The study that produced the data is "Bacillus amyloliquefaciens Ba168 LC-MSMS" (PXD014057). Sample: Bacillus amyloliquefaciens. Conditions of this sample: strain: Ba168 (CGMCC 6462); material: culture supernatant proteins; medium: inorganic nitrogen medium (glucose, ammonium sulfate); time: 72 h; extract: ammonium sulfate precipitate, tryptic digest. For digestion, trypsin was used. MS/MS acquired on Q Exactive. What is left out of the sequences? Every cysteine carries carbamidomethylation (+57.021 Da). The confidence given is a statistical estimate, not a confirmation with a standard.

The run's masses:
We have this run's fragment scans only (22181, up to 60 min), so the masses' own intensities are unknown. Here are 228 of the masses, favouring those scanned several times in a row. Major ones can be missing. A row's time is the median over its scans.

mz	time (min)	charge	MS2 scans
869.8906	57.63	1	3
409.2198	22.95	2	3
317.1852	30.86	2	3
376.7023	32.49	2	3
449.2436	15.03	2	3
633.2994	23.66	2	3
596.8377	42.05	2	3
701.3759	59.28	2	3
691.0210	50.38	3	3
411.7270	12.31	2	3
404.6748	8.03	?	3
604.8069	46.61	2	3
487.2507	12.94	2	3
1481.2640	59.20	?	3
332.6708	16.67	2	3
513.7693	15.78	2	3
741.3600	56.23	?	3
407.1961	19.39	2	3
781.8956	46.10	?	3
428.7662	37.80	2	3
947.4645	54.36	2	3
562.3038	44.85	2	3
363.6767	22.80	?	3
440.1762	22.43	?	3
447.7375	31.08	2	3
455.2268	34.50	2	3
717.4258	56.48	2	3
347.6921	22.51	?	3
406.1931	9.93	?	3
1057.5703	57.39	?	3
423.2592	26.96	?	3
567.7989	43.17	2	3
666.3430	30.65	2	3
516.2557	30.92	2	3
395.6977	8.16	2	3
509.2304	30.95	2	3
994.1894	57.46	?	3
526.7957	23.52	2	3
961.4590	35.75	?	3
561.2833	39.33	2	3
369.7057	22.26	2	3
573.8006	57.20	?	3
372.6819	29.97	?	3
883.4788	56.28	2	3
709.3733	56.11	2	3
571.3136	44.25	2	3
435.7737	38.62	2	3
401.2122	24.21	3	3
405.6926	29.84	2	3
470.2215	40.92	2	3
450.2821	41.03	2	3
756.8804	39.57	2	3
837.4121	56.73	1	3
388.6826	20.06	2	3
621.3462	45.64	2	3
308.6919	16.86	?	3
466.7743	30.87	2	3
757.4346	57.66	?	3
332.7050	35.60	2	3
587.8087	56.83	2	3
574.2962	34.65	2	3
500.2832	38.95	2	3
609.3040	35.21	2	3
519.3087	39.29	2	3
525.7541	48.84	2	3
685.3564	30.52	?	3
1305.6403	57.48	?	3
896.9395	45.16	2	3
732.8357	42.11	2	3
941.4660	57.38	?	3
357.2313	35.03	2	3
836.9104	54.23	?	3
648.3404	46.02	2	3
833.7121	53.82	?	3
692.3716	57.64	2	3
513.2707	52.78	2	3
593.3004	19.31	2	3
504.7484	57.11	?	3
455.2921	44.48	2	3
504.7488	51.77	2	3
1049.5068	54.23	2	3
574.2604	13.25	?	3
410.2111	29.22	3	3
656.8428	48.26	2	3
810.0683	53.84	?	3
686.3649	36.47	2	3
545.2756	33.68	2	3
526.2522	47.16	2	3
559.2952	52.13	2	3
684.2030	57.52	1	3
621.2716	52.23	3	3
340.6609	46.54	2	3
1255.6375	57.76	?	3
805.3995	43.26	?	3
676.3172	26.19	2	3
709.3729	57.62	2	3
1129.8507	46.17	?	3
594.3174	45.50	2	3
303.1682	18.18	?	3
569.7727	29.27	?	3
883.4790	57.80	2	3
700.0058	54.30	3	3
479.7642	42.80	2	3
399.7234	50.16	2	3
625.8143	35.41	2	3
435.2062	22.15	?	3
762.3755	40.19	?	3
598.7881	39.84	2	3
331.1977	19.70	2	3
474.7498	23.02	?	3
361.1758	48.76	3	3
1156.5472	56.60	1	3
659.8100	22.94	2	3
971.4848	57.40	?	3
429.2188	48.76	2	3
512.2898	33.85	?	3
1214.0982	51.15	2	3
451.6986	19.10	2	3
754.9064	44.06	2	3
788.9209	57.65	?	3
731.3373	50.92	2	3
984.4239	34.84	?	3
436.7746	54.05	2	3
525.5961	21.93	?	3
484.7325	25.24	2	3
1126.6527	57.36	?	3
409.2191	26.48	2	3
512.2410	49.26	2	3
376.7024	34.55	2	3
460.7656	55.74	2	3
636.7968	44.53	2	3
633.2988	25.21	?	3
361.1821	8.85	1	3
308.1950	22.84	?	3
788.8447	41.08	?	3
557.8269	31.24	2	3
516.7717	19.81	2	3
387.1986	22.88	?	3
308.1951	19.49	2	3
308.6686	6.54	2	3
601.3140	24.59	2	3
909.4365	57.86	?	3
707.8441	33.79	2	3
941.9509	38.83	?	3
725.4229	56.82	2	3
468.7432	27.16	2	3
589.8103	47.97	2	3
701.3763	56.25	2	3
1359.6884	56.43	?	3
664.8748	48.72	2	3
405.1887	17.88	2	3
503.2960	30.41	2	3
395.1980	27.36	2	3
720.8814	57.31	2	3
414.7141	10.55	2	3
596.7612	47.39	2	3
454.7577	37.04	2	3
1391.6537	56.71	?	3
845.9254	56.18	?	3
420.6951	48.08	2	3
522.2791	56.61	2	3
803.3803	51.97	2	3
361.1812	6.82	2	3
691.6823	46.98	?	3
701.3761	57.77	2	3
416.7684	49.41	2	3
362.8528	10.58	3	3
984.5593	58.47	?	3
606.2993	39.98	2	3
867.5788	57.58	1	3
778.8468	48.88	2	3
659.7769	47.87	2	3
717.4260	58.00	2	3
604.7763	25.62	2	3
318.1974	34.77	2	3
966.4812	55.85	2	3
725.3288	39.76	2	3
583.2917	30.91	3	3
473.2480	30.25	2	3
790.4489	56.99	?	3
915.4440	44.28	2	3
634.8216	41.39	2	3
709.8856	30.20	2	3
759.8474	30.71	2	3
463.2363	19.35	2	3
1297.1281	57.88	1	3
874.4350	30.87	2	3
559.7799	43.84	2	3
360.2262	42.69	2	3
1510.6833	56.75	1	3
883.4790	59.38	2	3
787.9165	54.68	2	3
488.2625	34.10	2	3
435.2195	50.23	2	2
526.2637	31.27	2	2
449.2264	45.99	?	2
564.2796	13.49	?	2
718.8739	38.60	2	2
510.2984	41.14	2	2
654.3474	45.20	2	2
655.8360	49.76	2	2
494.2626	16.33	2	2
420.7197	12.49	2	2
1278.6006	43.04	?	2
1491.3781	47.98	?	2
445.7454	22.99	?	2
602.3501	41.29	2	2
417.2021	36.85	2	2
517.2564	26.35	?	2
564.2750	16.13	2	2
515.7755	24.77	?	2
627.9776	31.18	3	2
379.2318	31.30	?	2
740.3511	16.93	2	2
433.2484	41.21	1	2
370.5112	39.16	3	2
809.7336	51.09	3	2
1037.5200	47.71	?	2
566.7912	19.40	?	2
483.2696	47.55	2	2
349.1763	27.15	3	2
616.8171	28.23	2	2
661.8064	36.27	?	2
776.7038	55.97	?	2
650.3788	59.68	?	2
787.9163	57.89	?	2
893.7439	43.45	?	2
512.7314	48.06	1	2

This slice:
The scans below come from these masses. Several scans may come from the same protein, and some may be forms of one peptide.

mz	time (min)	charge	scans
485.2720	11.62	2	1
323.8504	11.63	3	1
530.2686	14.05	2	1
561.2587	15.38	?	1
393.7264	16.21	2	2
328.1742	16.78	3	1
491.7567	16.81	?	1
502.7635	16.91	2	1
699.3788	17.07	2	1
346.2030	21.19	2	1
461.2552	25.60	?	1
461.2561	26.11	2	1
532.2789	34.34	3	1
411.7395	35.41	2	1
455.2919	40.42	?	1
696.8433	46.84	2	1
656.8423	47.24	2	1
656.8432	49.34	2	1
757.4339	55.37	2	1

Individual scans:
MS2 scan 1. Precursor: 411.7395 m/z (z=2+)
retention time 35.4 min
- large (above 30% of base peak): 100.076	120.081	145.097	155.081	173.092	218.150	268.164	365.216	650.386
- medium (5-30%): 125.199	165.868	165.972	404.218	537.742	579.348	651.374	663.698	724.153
Assigned peaks: 218.150 -> y2+ +AK, 365.216 -> y3+ +F, 579.348 -> y5+ +TL, 650.386 -> y6+ +A, 173.092 -> b2+ +AT, 155.081 -> b2-H2O+, 145.097 -> a2+, 120.081 -> immonium F
Candidates:
#1 ATATLFAK, 0.99
Protein: Biofilm hydrophobic layer component (BKP66_10315, A0AAP7N9X4)

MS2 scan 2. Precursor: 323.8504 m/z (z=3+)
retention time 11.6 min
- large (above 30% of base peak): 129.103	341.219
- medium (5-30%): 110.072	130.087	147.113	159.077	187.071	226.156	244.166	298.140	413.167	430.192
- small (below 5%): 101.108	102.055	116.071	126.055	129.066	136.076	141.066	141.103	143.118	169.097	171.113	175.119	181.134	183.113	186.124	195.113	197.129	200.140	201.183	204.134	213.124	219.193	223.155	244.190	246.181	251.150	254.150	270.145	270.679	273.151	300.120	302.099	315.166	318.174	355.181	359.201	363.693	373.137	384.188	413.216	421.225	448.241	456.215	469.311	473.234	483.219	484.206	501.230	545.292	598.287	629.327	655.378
Assigned peaks: 147.113 -> y1+ +K, 244.166 -> y2+ +P, 341.219 -> y3+ +P, 171.113 -> y3++, 469.311 -> y4+ +K, 270.679 -> y5++ +A, 655.378 -> y6+ +D, 421.225 -> y8++ +GE, 186.124 -> b2+ +KG, 315.166 -> b3+ +E, 430.192 -> b4+ +D, 501.230 -> b5+ +A, 629.327 -> b6+ +K, 363.693 -> b7++ +P, 129.103 -> y1-H2O+, 130.087 -> y1-NH3+, 226.156 -> y2-H2O+, 169.097 -> b2-NH3+, 298.140 -> b3-NH3+, 413.167 -> b4-NH3+, 483.219 -> b5-H2O+, 484.206 -> b5-NH3+, 355.181 -> b7-NH3++, 101.108 -> a1+, 473.234 -> a5+, 318.174 -> precursor-NH3+++, 159.077 -> int(GE-CO), 187.071 -> int(GE), 195.113 -> int(PP), 200.140 -> int(AK), 302.099 -> int(GED), 373.137 -> int(GEDA), 102.055 -> immonium E
Candidates:
#1 KGEDAKPPK, 0.99
Protein: Class I SAM-dependent methyltransferase (PV946_04235, A0AAP3YC47)

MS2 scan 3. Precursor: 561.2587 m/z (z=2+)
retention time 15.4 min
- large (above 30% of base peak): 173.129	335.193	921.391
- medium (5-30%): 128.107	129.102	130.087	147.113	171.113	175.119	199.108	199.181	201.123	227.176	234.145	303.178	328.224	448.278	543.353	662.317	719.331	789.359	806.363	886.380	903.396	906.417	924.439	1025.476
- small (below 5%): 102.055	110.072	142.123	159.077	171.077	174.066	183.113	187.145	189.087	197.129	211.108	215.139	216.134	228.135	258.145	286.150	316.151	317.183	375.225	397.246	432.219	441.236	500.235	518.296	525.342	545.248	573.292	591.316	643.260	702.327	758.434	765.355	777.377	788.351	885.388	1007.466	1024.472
Assigned peaks: 175.119 -> y1+ +R, 303.178 -> y2+ +Q, 432.219 -> y3+ +E, 662.317 -> y5+ +TE, 719.331 -> y6+ +G, 806.363 -> y7+ +S, 921.391 -> y8+ +D, 201.123 -> b2+ +SI, 316.151 -> b3+ +D, 286.150 -> y2-NH3+, 788.351 -> y7-H2O+, 183.113 -> b2-H2O+, 173.129 -> a2+, 159.077 -> int(GT), 102.055 -> immonium E
Candidates:
#1 SIDSGTEEQR, 0.99
Protein: Histidinol dehydrogenase (hisD, A0AAP4DHD3)

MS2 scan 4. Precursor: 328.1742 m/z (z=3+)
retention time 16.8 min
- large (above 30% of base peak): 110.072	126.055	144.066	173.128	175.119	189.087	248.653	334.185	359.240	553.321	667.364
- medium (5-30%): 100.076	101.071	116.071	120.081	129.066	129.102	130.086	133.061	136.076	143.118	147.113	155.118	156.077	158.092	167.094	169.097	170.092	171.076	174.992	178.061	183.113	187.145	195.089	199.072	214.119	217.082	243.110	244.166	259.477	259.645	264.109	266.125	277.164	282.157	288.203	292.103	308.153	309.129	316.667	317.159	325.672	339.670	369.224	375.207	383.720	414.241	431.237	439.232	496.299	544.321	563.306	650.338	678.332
Assigned peaks: 175.119 -> y1+ +R, 288.203 -> y2+ +L, 359.240 -> y3+ +A, 496.299 -> y4+ +H, 248.653 -> y4++, 553.321 -> y5+ +G, 277.164 -> y5++, 667.364 -> y6+ +N, 334.185 -> y6++, 383.720 -> y7++ +V, 217.082 -> b2+ +DT, 158.092 -> y1-NH3+, 650.338 -> y6-NH3+, 325.672 -> y6-NH3++, 375.207 -> y7-NH3++, 199.072 -> b2-H2O+, 189.087 -> a2+, 167.094 -> int(GH-CO), 195.089 -> int(GH), 214.119 -> int(VN), 266.125 -> int(GHA), 309.129 -> int(NGH), 110.072 -> immonium H
Candidates:
#1 DTVNGHALR, 0.99
Protein: Biofilm hydrophobic layer component (BKP66_10315, A0AAP7N9X4)

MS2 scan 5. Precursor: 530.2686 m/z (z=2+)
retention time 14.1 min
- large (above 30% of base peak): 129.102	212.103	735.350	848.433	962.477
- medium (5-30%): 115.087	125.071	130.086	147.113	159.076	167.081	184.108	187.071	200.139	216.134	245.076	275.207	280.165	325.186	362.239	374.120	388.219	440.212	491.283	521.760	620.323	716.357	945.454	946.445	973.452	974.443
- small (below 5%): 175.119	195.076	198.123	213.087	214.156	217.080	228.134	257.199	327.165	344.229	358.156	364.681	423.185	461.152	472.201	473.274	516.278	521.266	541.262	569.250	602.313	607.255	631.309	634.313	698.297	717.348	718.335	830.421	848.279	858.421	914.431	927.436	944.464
Assigned peaks: 147.113 -> y1+ +K, 275.207 -> y2+ +K, 362.239 -> y3+ +S, 491.283 -> y4+ +E, 620.323 -> y5+ +E, 735.350 -> y6+ +D, 848.433 -> y7+ +I, 962.477 -> y8+ +N, 212.103 -> b2+ +PN, 325.186 -> b3+ +I, 440.212 -> b4+ +D, 569.250 -> b5+ +E, 698.297 -> b6+ +E, 129.102 -> y1-H2O+, 130.086 -> y1-NH3+, 344.229 -> y3-H2O+, 473.274 -> y4-H2O+, 602.313 -> y5-H2O+, 830.421 -> y7-H2O+, 944.464 -> y8-H2O+, 945.454 -> y8-NH3+, 195.076 -> b2-NH3+, 423.185 -> b4-NH3+, 184.108 -> a2+, 541.262 -> a5+, 521.266 -> precursor-H2O++, 521.760 -> precursor-NH3++, 198.123 -> int(SK-H2O), 200.139 -> int(NI-CO), 216.134 -> int(SK), 217.080 -> int(ES), 228.134 -> int(NI), 245.076 -> int(DE), 374.120 -> int(DEE), 461.152 -> int(DEES), 472.201 -> int(NIDE)
Candidates:
#1 PNIDEESKK, 0.99
Protein: Small ribosomal subunit protein bS6 (rpsF, A0A9Q3LKQ6)

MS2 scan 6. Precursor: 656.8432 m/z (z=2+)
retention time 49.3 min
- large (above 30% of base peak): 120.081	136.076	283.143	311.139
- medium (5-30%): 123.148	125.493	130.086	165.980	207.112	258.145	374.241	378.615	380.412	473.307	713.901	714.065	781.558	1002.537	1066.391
Assigned peaks: 374.241 -> y3+ +VQK, 473.307 -> y4+ +V, 1002.537 -> y9+, 311.139 -> b2+ +FY, 130.086 -> y1-NH3+, 258.145 -> y2-NH3+, 283.143 -> a2+, 120.081 -> immonium F, 136.076 -> immonium Y
Candidates:
#1 FYAEDTIVVQK, 0.90
Protein: Biofilm hydrophobic layer component (BKP66_10315, A0AAP7N9X4)

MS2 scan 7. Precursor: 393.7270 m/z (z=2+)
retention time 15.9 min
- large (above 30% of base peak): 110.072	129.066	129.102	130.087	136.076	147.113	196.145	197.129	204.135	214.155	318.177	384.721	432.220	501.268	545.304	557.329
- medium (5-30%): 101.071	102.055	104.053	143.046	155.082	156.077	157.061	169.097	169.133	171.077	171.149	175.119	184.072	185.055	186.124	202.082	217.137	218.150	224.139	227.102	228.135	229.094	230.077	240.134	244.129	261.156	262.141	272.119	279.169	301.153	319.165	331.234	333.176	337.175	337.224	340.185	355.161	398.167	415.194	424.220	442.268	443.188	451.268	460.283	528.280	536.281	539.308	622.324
Assigned peaks: 147.113 -> y1+ +K, 204.135 -> y2+ +G, 318.177 -> y3+ +N, 432.220 -> y4+ +N, 545.304 -> y5+ +L, 129.102 -> y1-H2O+, 130.087 -> y1-NH3+, 186.124 -> y2-H2O+, 301.153 -> y3-NH3+, 415.194 -> y4-NH3+, 528.280 -> y5-NH3+, 224.139 -> b2-H2O+, 337.224 -> b3-H2O+, 451.268 -> b4-H2O+, 101.071 -> a1+, 214.155 -> a2+, 384.721 -> precursor-H2O++
Candidates:
#1 QILNNGK, 0.99
Protein: Biofilm hydrophobic layer component (BKP66_10315, A0AAP7N9X4)

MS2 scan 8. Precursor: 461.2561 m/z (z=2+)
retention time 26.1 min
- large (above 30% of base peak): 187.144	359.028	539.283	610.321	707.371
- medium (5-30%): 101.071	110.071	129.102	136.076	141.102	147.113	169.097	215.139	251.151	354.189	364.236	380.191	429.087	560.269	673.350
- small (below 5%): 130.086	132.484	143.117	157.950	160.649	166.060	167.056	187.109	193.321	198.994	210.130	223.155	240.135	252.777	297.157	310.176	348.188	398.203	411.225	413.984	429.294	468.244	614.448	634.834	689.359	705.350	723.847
Assigned peaks: 147.113 -> y1+ +K, 310.176 -> y2+ +Y, 411.225 -> y3+ +T, 468.244 -> y4+ +G, 539.283 -> y5+ +A, 610.321 -> y6+ +A, 707.371 -> y7+ +P, 354.189 -> y7++, 215.139 -> b2+ +TL, 129.102 -> y1-H2O+, 130.086 -> y1-NH3+, 689.359 -> y7-H2O+, 187.144 -> a2+, 141.102 -> int(PA-CO), 169.097 -> int(PA), 240.135 -> int(PAA), 297.157 -> int(PAAG), 398.203 -> int(PAAGT), 136.076 -> immonium Y
Candidates:
#1 TLPAAGTYK, 0.99
Protein: Biofilm hydrophobic layer component (BKP66_10315, A0AAP7N9X4)

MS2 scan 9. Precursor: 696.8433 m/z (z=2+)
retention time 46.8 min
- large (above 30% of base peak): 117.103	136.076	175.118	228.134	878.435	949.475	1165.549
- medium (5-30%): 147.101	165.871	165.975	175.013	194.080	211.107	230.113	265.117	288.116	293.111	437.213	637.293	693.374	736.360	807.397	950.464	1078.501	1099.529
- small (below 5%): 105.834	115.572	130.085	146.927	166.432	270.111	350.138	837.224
Assigned peaks: 175.118 -> y1+ +R, 437.213 -> y3+ +FD, 637.293 -> y5+ +AE, 736.360 -> y6+ +V, 807.397 -> y7+ +A, 878.435 -> y8+ +A, 949.475 -> y9+ +A, 1165.549 -> y11+ +SE, 228.134 -> b2+ +VQ, 211.107 -> b2-NH3+, 288.116 -> int(SEA)
Candidates:
#1 VQSEAAAVAEFDR, 0.99
Protein: Small ribosomal subunit protein bS6 (rpsF, A0A9Q3LKQ6)

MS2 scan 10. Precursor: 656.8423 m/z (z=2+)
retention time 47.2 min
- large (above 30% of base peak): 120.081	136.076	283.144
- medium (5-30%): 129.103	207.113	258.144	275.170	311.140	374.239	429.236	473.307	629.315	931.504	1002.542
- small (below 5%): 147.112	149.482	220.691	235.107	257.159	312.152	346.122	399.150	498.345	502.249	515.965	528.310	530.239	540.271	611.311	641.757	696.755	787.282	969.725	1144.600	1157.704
Same precursor as scan 6, but 2 min earlier. Shared peaks include scan 6's b2+, y3+, y4+ and y9+.
Assigned peaks: 147.112 -> y1+ +K, 275.170 -> y2+ +Q, 374.239 -> y3+ +V, 473.307 -> y4+ +V, 931.504 -> y8+, 1002.542 -> y9+ +A, 311.140 -> b2+ +FY, 129.103 -> y1-H2O+, 257.159 -> y2-H2O+, 258.144 -> y2-NH3+, 283.144 -> a2+, 207.113 -> int(YA-CO), 235.107 -> int(YA), 346.122 -> int(EDT), 429.236 -> int(DTIV), 120.081 -> immonium F, 136.076 -> immonium Y
Candidates:
#1 FYAEDTIVVQK, 0.99
Protein: Biofilm hydrophobic layer component (BKP66_10315, A0AAP7N9X4)

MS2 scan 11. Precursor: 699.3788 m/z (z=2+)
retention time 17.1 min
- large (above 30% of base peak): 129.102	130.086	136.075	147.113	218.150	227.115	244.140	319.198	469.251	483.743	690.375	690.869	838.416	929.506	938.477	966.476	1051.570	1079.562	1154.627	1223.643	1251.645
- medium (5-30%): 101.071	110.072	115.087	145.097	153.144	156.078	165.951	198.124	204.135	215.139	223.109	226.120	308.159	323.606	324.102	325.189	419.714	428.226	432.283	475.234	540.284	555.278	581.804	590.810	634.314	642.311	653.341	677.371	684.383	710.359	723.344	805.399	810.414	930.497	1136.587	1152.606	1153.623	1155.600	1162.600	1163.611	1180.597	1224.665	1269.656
Assigned peaks: 147.113 -> y1+ +K, 218.150 -> y2+ +A, 319.198 -> y3+ +T, 432.283 -> y4+ +L, 929.506 -> y9+, 1154.627 -> y11+ +PQ, 244.140 -> b2+ +SR, 469.251 -> b4+ +PQ, 653.341 -> b6+ +PS, 710.359 -> b7+ +G, 838.416 -> b8+ +Q, 419.714 -> b8++, 966.476 -> b9+ +Q, 483.743 -> b9++, 1079.562 -> b10+ +L, 540.284 -> b10++, 1180.597 -> b11+ +T, 590.810 -> b11++, 1251.645 -> b12+ +A, 129.102 -> y1-H2O+, 130.086 -> y1-NH3+, 227.115 -> b2-NH3+, 1162.600 -> b11-H2O+, 581.804 -> b11-H2O++, 938.477 -> a9+, 1051.570 -> a10+, 1152.606 -> a11+, 1223.643 -> a12+, 690.375 -> precursor-H2O++, 690.869 -> precursor-NH3++, 198.124 -> int(PQ-CO), 215.139 -> int(LT), 226.120 -> int(PQ), 101.071 -> immonium Q, 1163.611 -> b11-H2O+ iso1
Candidates:
#1 SRPQPSGQQLTAK, 0.99
Protein: Coproporphyrinogen III oxidase (BKP66_04570, A0AAP7TCW1)

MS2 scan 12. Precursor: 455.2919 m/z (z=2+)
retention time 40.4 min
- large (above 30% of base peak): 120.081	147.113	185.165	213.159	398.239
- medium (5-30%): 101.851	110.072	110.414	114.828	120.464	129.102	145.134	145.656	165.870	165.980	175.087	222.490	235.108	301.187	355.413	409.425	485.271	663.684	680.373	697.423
Assigned peaks: 147.113 -> y1+ +K, 301.187 -> y3+ +PG, 398.239 -> y4+ +P, 485.271 -> y5+ +S, 697.423 -> y7+ +LV, 213.159 -> b2+ +IV, 129.102 -> y1-H2O+, 185.165 -> a2+
Candidates:
#1 IVLVSPPGK, 0.99
Protein: Histidinol dehydrogenase (hisD, A0AAP4DHD3)

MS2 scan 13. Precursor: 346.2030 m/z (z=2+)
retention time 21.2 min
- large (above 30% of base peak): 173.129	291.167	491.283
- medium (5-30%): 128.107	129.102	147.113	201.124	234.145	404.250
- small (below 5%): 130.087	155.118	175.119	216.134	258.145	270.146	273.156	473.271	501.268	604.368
Assigned peaks: 147.113 -> y1+ +K, 234.145 -> y2+ +S, 291.167 -> y3+ +G, 404.250 -> y4+ +I, 491.283 -> y5+ +S, 604.368 -> y6+ +L, 201.124 -> b2+ +SL, 129.102 -> y1-H2O+, 130.087 -> y1-NH3+, 216.134 -> y2-H2O+, 273.156 -> y3-H2O+, 473.271 -> y5-H2O+, 270.146 -> b3-H2O+, 173.129 -> a2+, 258.145 -> int(SIG)
Candidates:
#1 SLSIGSK, 0.99
Protein: Biofilm hydrophobic layer component (BKP66_10315, A0AAP7N9X4)

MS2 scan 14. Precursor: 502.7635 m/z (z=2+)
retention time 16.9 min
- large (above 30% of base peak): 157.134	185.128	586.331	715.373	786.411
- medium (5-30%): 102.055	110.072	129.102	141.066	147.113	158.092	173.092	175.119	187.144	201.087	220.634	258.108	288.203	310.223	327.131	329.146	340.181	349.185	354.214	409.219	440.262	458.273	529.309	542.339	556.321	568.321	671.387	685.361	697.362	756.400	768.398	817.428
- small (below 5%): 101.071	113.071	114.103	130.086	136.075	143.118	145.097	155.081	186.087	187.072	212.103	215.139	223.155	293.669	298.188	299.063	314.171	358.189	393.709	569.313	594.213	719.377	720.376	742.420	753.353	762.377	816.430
Assigned peaks: nothing assigned
Candidates: not identified

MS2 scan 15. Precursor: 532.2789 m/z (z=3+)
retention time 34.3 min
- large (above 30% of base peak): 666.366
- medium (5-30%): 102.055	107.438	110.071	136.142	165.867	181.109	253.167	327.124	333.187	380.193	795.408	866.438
Assigned peaks: 333.187 -> y3+ +TGR, 666.366 -> y6+ +PVH, 795.408 -> y7+ +E, 866.438 -> y8+ +A, 327.124 -> b4-H2O+, 102.055 -> a1+, 110.071 -> immonium H
Candidates:
#1 EGGTVTAIAEPVHTGR, 0.90
Protein: Esterase (BKP66_10000, A0AAP7N820)

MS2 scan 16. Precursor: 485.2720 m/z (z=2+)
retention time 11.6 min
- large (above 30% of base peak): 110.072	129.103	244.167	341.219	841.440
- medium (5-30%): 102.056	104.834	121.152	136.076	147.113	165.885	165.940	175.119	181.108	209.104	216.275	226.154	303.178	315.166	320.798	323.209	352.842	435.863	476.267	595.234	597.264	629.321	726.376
Same neutral mass as scan 2, in a different charge state and at about the same time. Shared peaks include scan 2's b3+, b6+, y1+, y2+ and y3+.
Assigned peaks: 147.113 -> y1+ +K, 244.167 -> y2+ +P, 341.219 -> y3+ +P, 841.440 -> y8+, 315.166 -> b3+ +KGE, 629.321 -> b6+ +DAK, 726.376 -> b7+ +P, 129.103 -> y1-H2O+, 226.154 -> y2-H2O+, 323.209 -> y3-H2O+, 476.267 -> precursor-H2O++, 102.056 -> immonium E
Candidates:
#1 KGEDAKPPK, 0.99
Protein: Class I SAM-dependent methyltransferase (PV946_04235, A0AAP3YC47)

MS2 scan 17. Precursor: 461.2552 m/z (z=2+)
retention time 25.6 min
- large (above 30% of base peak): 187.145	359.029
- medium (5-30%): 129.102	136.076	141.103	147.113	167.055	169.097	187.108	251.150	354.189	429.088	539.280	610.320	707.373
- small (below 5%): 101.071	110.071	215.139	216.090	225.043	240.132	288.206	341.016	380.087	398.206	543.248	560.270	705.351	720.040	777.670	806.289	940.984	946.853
Same precursor as scan 8. Shared peaks include that scan's b2+, y1+, y5+, y6+, y7+ and y7++.
Assigned peaks: 147.113 -> y1+ +K, 539.280 -> y5+, 610.320 -> y6+ +A, 707.373 -> y7+ +P, 354.189 -> y7++, 215.139 -> b2+ +TL, 129.102 -> y1-H2O+, 187.145 -> a2+, 240.132 -> int(PAA), 398.206 -> int(PAAGT), 136.076 -> immonium Y
Candidates:
#1 TLPAAGTYK, 0.98
Protein: Biofilm hydrophobic layer component (BKP66_10315, A0AAP7N9X4)

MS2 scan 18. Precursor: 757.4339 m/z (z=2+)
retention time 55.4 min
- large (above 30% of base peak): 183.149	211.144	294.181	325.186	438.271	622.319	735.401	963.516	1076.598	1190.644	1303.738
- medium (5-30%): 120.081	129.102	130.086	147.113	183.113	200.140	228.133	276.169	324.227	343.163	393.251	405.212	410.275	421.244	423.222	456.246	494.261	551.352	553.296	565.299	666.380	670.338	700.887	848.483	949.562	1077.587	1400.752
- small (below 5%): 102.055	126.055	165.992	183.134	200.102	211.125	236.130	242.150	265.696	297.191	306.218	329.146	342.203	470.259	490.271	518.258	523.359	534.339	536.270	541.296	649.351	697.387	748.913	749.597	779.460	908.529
Assigned peaks: 147.113 -> y1+ +K, 294.181 -> y2+ +F, 423.222 -> y3+ +E, 494.261 -> y4+ +A, 565.299 -> y5+ +A, 622.319 -> y6+ +G, 735.401 -> y7+ +I, 848.483 -> y8+ +L, 963.516 -> y9+ +D, 1076.598 -> y10+ +I, 1190.644 -> y11+ +N, 1303.738 -> y12+ +L, 700.887 -> y13++ +P, 211.144 -> b2+ +LP, 324.227 -> b3+ +L, 438.271 -> b4+ +N, 551.352 -> b5+ +I, 666.380 -> b6+ +D, 779.460 -> b7+ +L, 949.562 -> b9+ +IG, 129.102 -> y1-H2O+, 130.086 -> y1-NH3+, 276.169 -> y2-H2O+, 405.212 -> y3-H2O+, 306.218 -> b3-H2O+, 421.244 -> b4-NH3+, 649.351 -> b6-NH3+, 183.149 -> a2+, 410.275 -> a4+, 523.359 -> a5+, 748.913 -> precursor-NH3++, 200.102 -> int(GAA), 200.140 -> int(LN-CO), 228.133 -> int(LN), 242.150 -> int(IGA), 325.186 -> int(PLN), 329.146 -> int(GAAE), 342.203 -> int(IDL), 343.163 -> int(NID), 456.246 -> int(LNID), 553.296 -> int(PLNID), 102.055 -> immonium E, 120.081 -> immonium F
Candidates:
#1 LPLNIDLIGAAEFK, 0.50
#2 LPLNIDLLGAAEFK, 0.50
Protein: Biofilm hydrophobic layer component (BKP66_10315, A0AAP7N9X4)

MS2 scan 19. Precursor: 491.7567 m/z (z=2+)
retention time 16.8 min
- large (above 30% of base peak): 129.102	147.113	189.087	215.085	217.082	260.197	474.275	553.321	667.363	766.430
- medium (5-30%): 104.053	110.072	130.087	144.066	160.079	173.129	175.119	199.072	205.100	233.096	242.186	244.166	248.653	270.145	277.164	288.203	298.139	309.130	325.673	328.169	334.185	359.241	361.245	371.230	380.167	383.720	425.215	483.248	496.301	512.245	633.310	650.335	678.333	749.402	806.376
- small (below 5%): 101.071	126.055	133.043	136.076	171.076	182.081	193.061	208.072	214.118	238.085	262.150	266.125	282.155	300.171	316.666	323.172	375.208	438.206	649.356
Same neutral mass as scan 4, in a different charge state and at about the same time. Shared peaks include that scan's y3+, y4+, y4++, y5+, y5++, y6+, y6++ and y7++.
Assigned peaks: 175.119 -> y1+ +R, 288.203 -> y2+ +L, 359.241 -> y3+ +A, 496.301 -> y4+ +H, 248.653 -> y4++, 553.321 -> y5+ +G, 277.164 -> y5++, 667.363 -> y6+ +N, 334.185 -> y6++, 766.430 -> y7+ +V, 383.720 -> y7++, 217.082 -> b2+ +DT, 650.335 -> y6-NH3+, 325.673 -> y6-NH3++, 749.402 -> y7-NH3+, 375.208 -> y7-NH3++, 199.072 -> b2-H2O+, 298.139 -> b3-H2O+, 189.087 -> a2+, 483.248 -> precursor-NH3++, 214.118 -> int(VN), 266.125 -> int(GHA), 309.130 -> int(NGH), 380.167 -> int(NGHA), 110.072 -> immonium H
Candidates:
#1 DTVNGHALR, 0.99
Protein: Biofilm hydrophobic layer component (BKP66_10315, A0AAP7N9X4)

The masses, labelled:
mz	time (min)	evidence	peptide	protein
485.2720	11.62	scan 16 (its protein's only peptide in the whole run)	KGEDAKPPK	Class I SAM-dependent methyltransferase (A0AAP3YC47) (rests on one peptide)
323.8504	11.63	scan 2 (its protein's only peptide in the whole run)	KGEDAKPPK	Class I SAM-dependent methyltransferase (A0AAP3YC47) (rests on one peptide)
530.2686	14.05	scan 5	PNIDEESKK	rpsF
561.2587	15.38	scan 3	SIDSGTEEQR	hisD
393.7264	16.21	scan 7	QILNNGK	Biofilm hydrophobic layer component (A0AAP7N9X4)
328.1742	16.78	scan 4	DTVNGHALR	Biofilm hydrophobic layer component (A0AAP7N9X4)
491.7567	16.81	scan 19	DTVNGHALR	Biofilm hydrophobic layer component (A0AAP7N9X4)
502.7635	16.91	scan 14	not assigned	-
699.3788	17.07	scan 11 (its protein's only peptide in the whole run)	SRPQPSGQQLTAK	Coproporphyrinogen III oxidase (A0AAP7TCW1) (rests on one peptide)
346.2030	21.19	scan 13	SLSIGSK	Biofilm hydrophobic layer component (A0AAP7N9X4)
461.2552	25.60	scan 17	TLPAAGTYK	Biofilm hydrophobic layer component (A0AAP7N9X4)
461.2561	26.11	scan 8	TLPAAGTYK	Biofilm hydrophobic layer component (A0AAP7N9X4)
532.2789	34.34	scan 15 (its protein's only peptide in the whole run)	EGGTVTAIAEPVHTGR	Esterase (A0AAP7N820) (rests on one peptide)
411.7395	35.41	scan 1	ATATLFAK	Biofilm hydrophobic layer component (A0AAP7N9X4)
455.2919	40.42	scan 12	IVLVSPPGK	hisD
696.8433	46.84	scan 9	VQSEAAAVAEFDR	rpsF
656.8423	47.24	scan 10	FYAEDTIVVQK	Biofilm hydrophobic layer component (A0AAP7N9X4)
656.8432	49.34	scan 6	FYAEDTIVVQK	Biofilm hydrophobic layer component (A0AAP7N9X4)
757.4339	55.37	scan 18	LPLNIDLIGAAEFK (I or L uncertain)	Biofilm hydrophobic layer component (A0AAP7N9X4)

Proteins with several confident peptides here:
- Scans 1, 4, 6, 7, 8, 10, 13, 17, 18 and 19: 7 peptides of Biofilm hydrophobic layer component (BKP66_10315, A0AAP7N9X4). These scans cover residues 44-51, 94-102, 105-111, 115-128, 135-143 and 150-167 of its 179 residues.
- Scans 3 and 12: 2 peptides of Histidinol dehydrogenase (hisD, A0AAP4DHD3). These scans cover residues 17-26 and 150-158 of its 437 residues.
- Scans 5 and 9: 2 peptides of Small ribosomal subunit protein bS6 (rpsF, A0A9Q3LKQ6). These scans cover residues 12-20 and 65-77 of its 95 residues.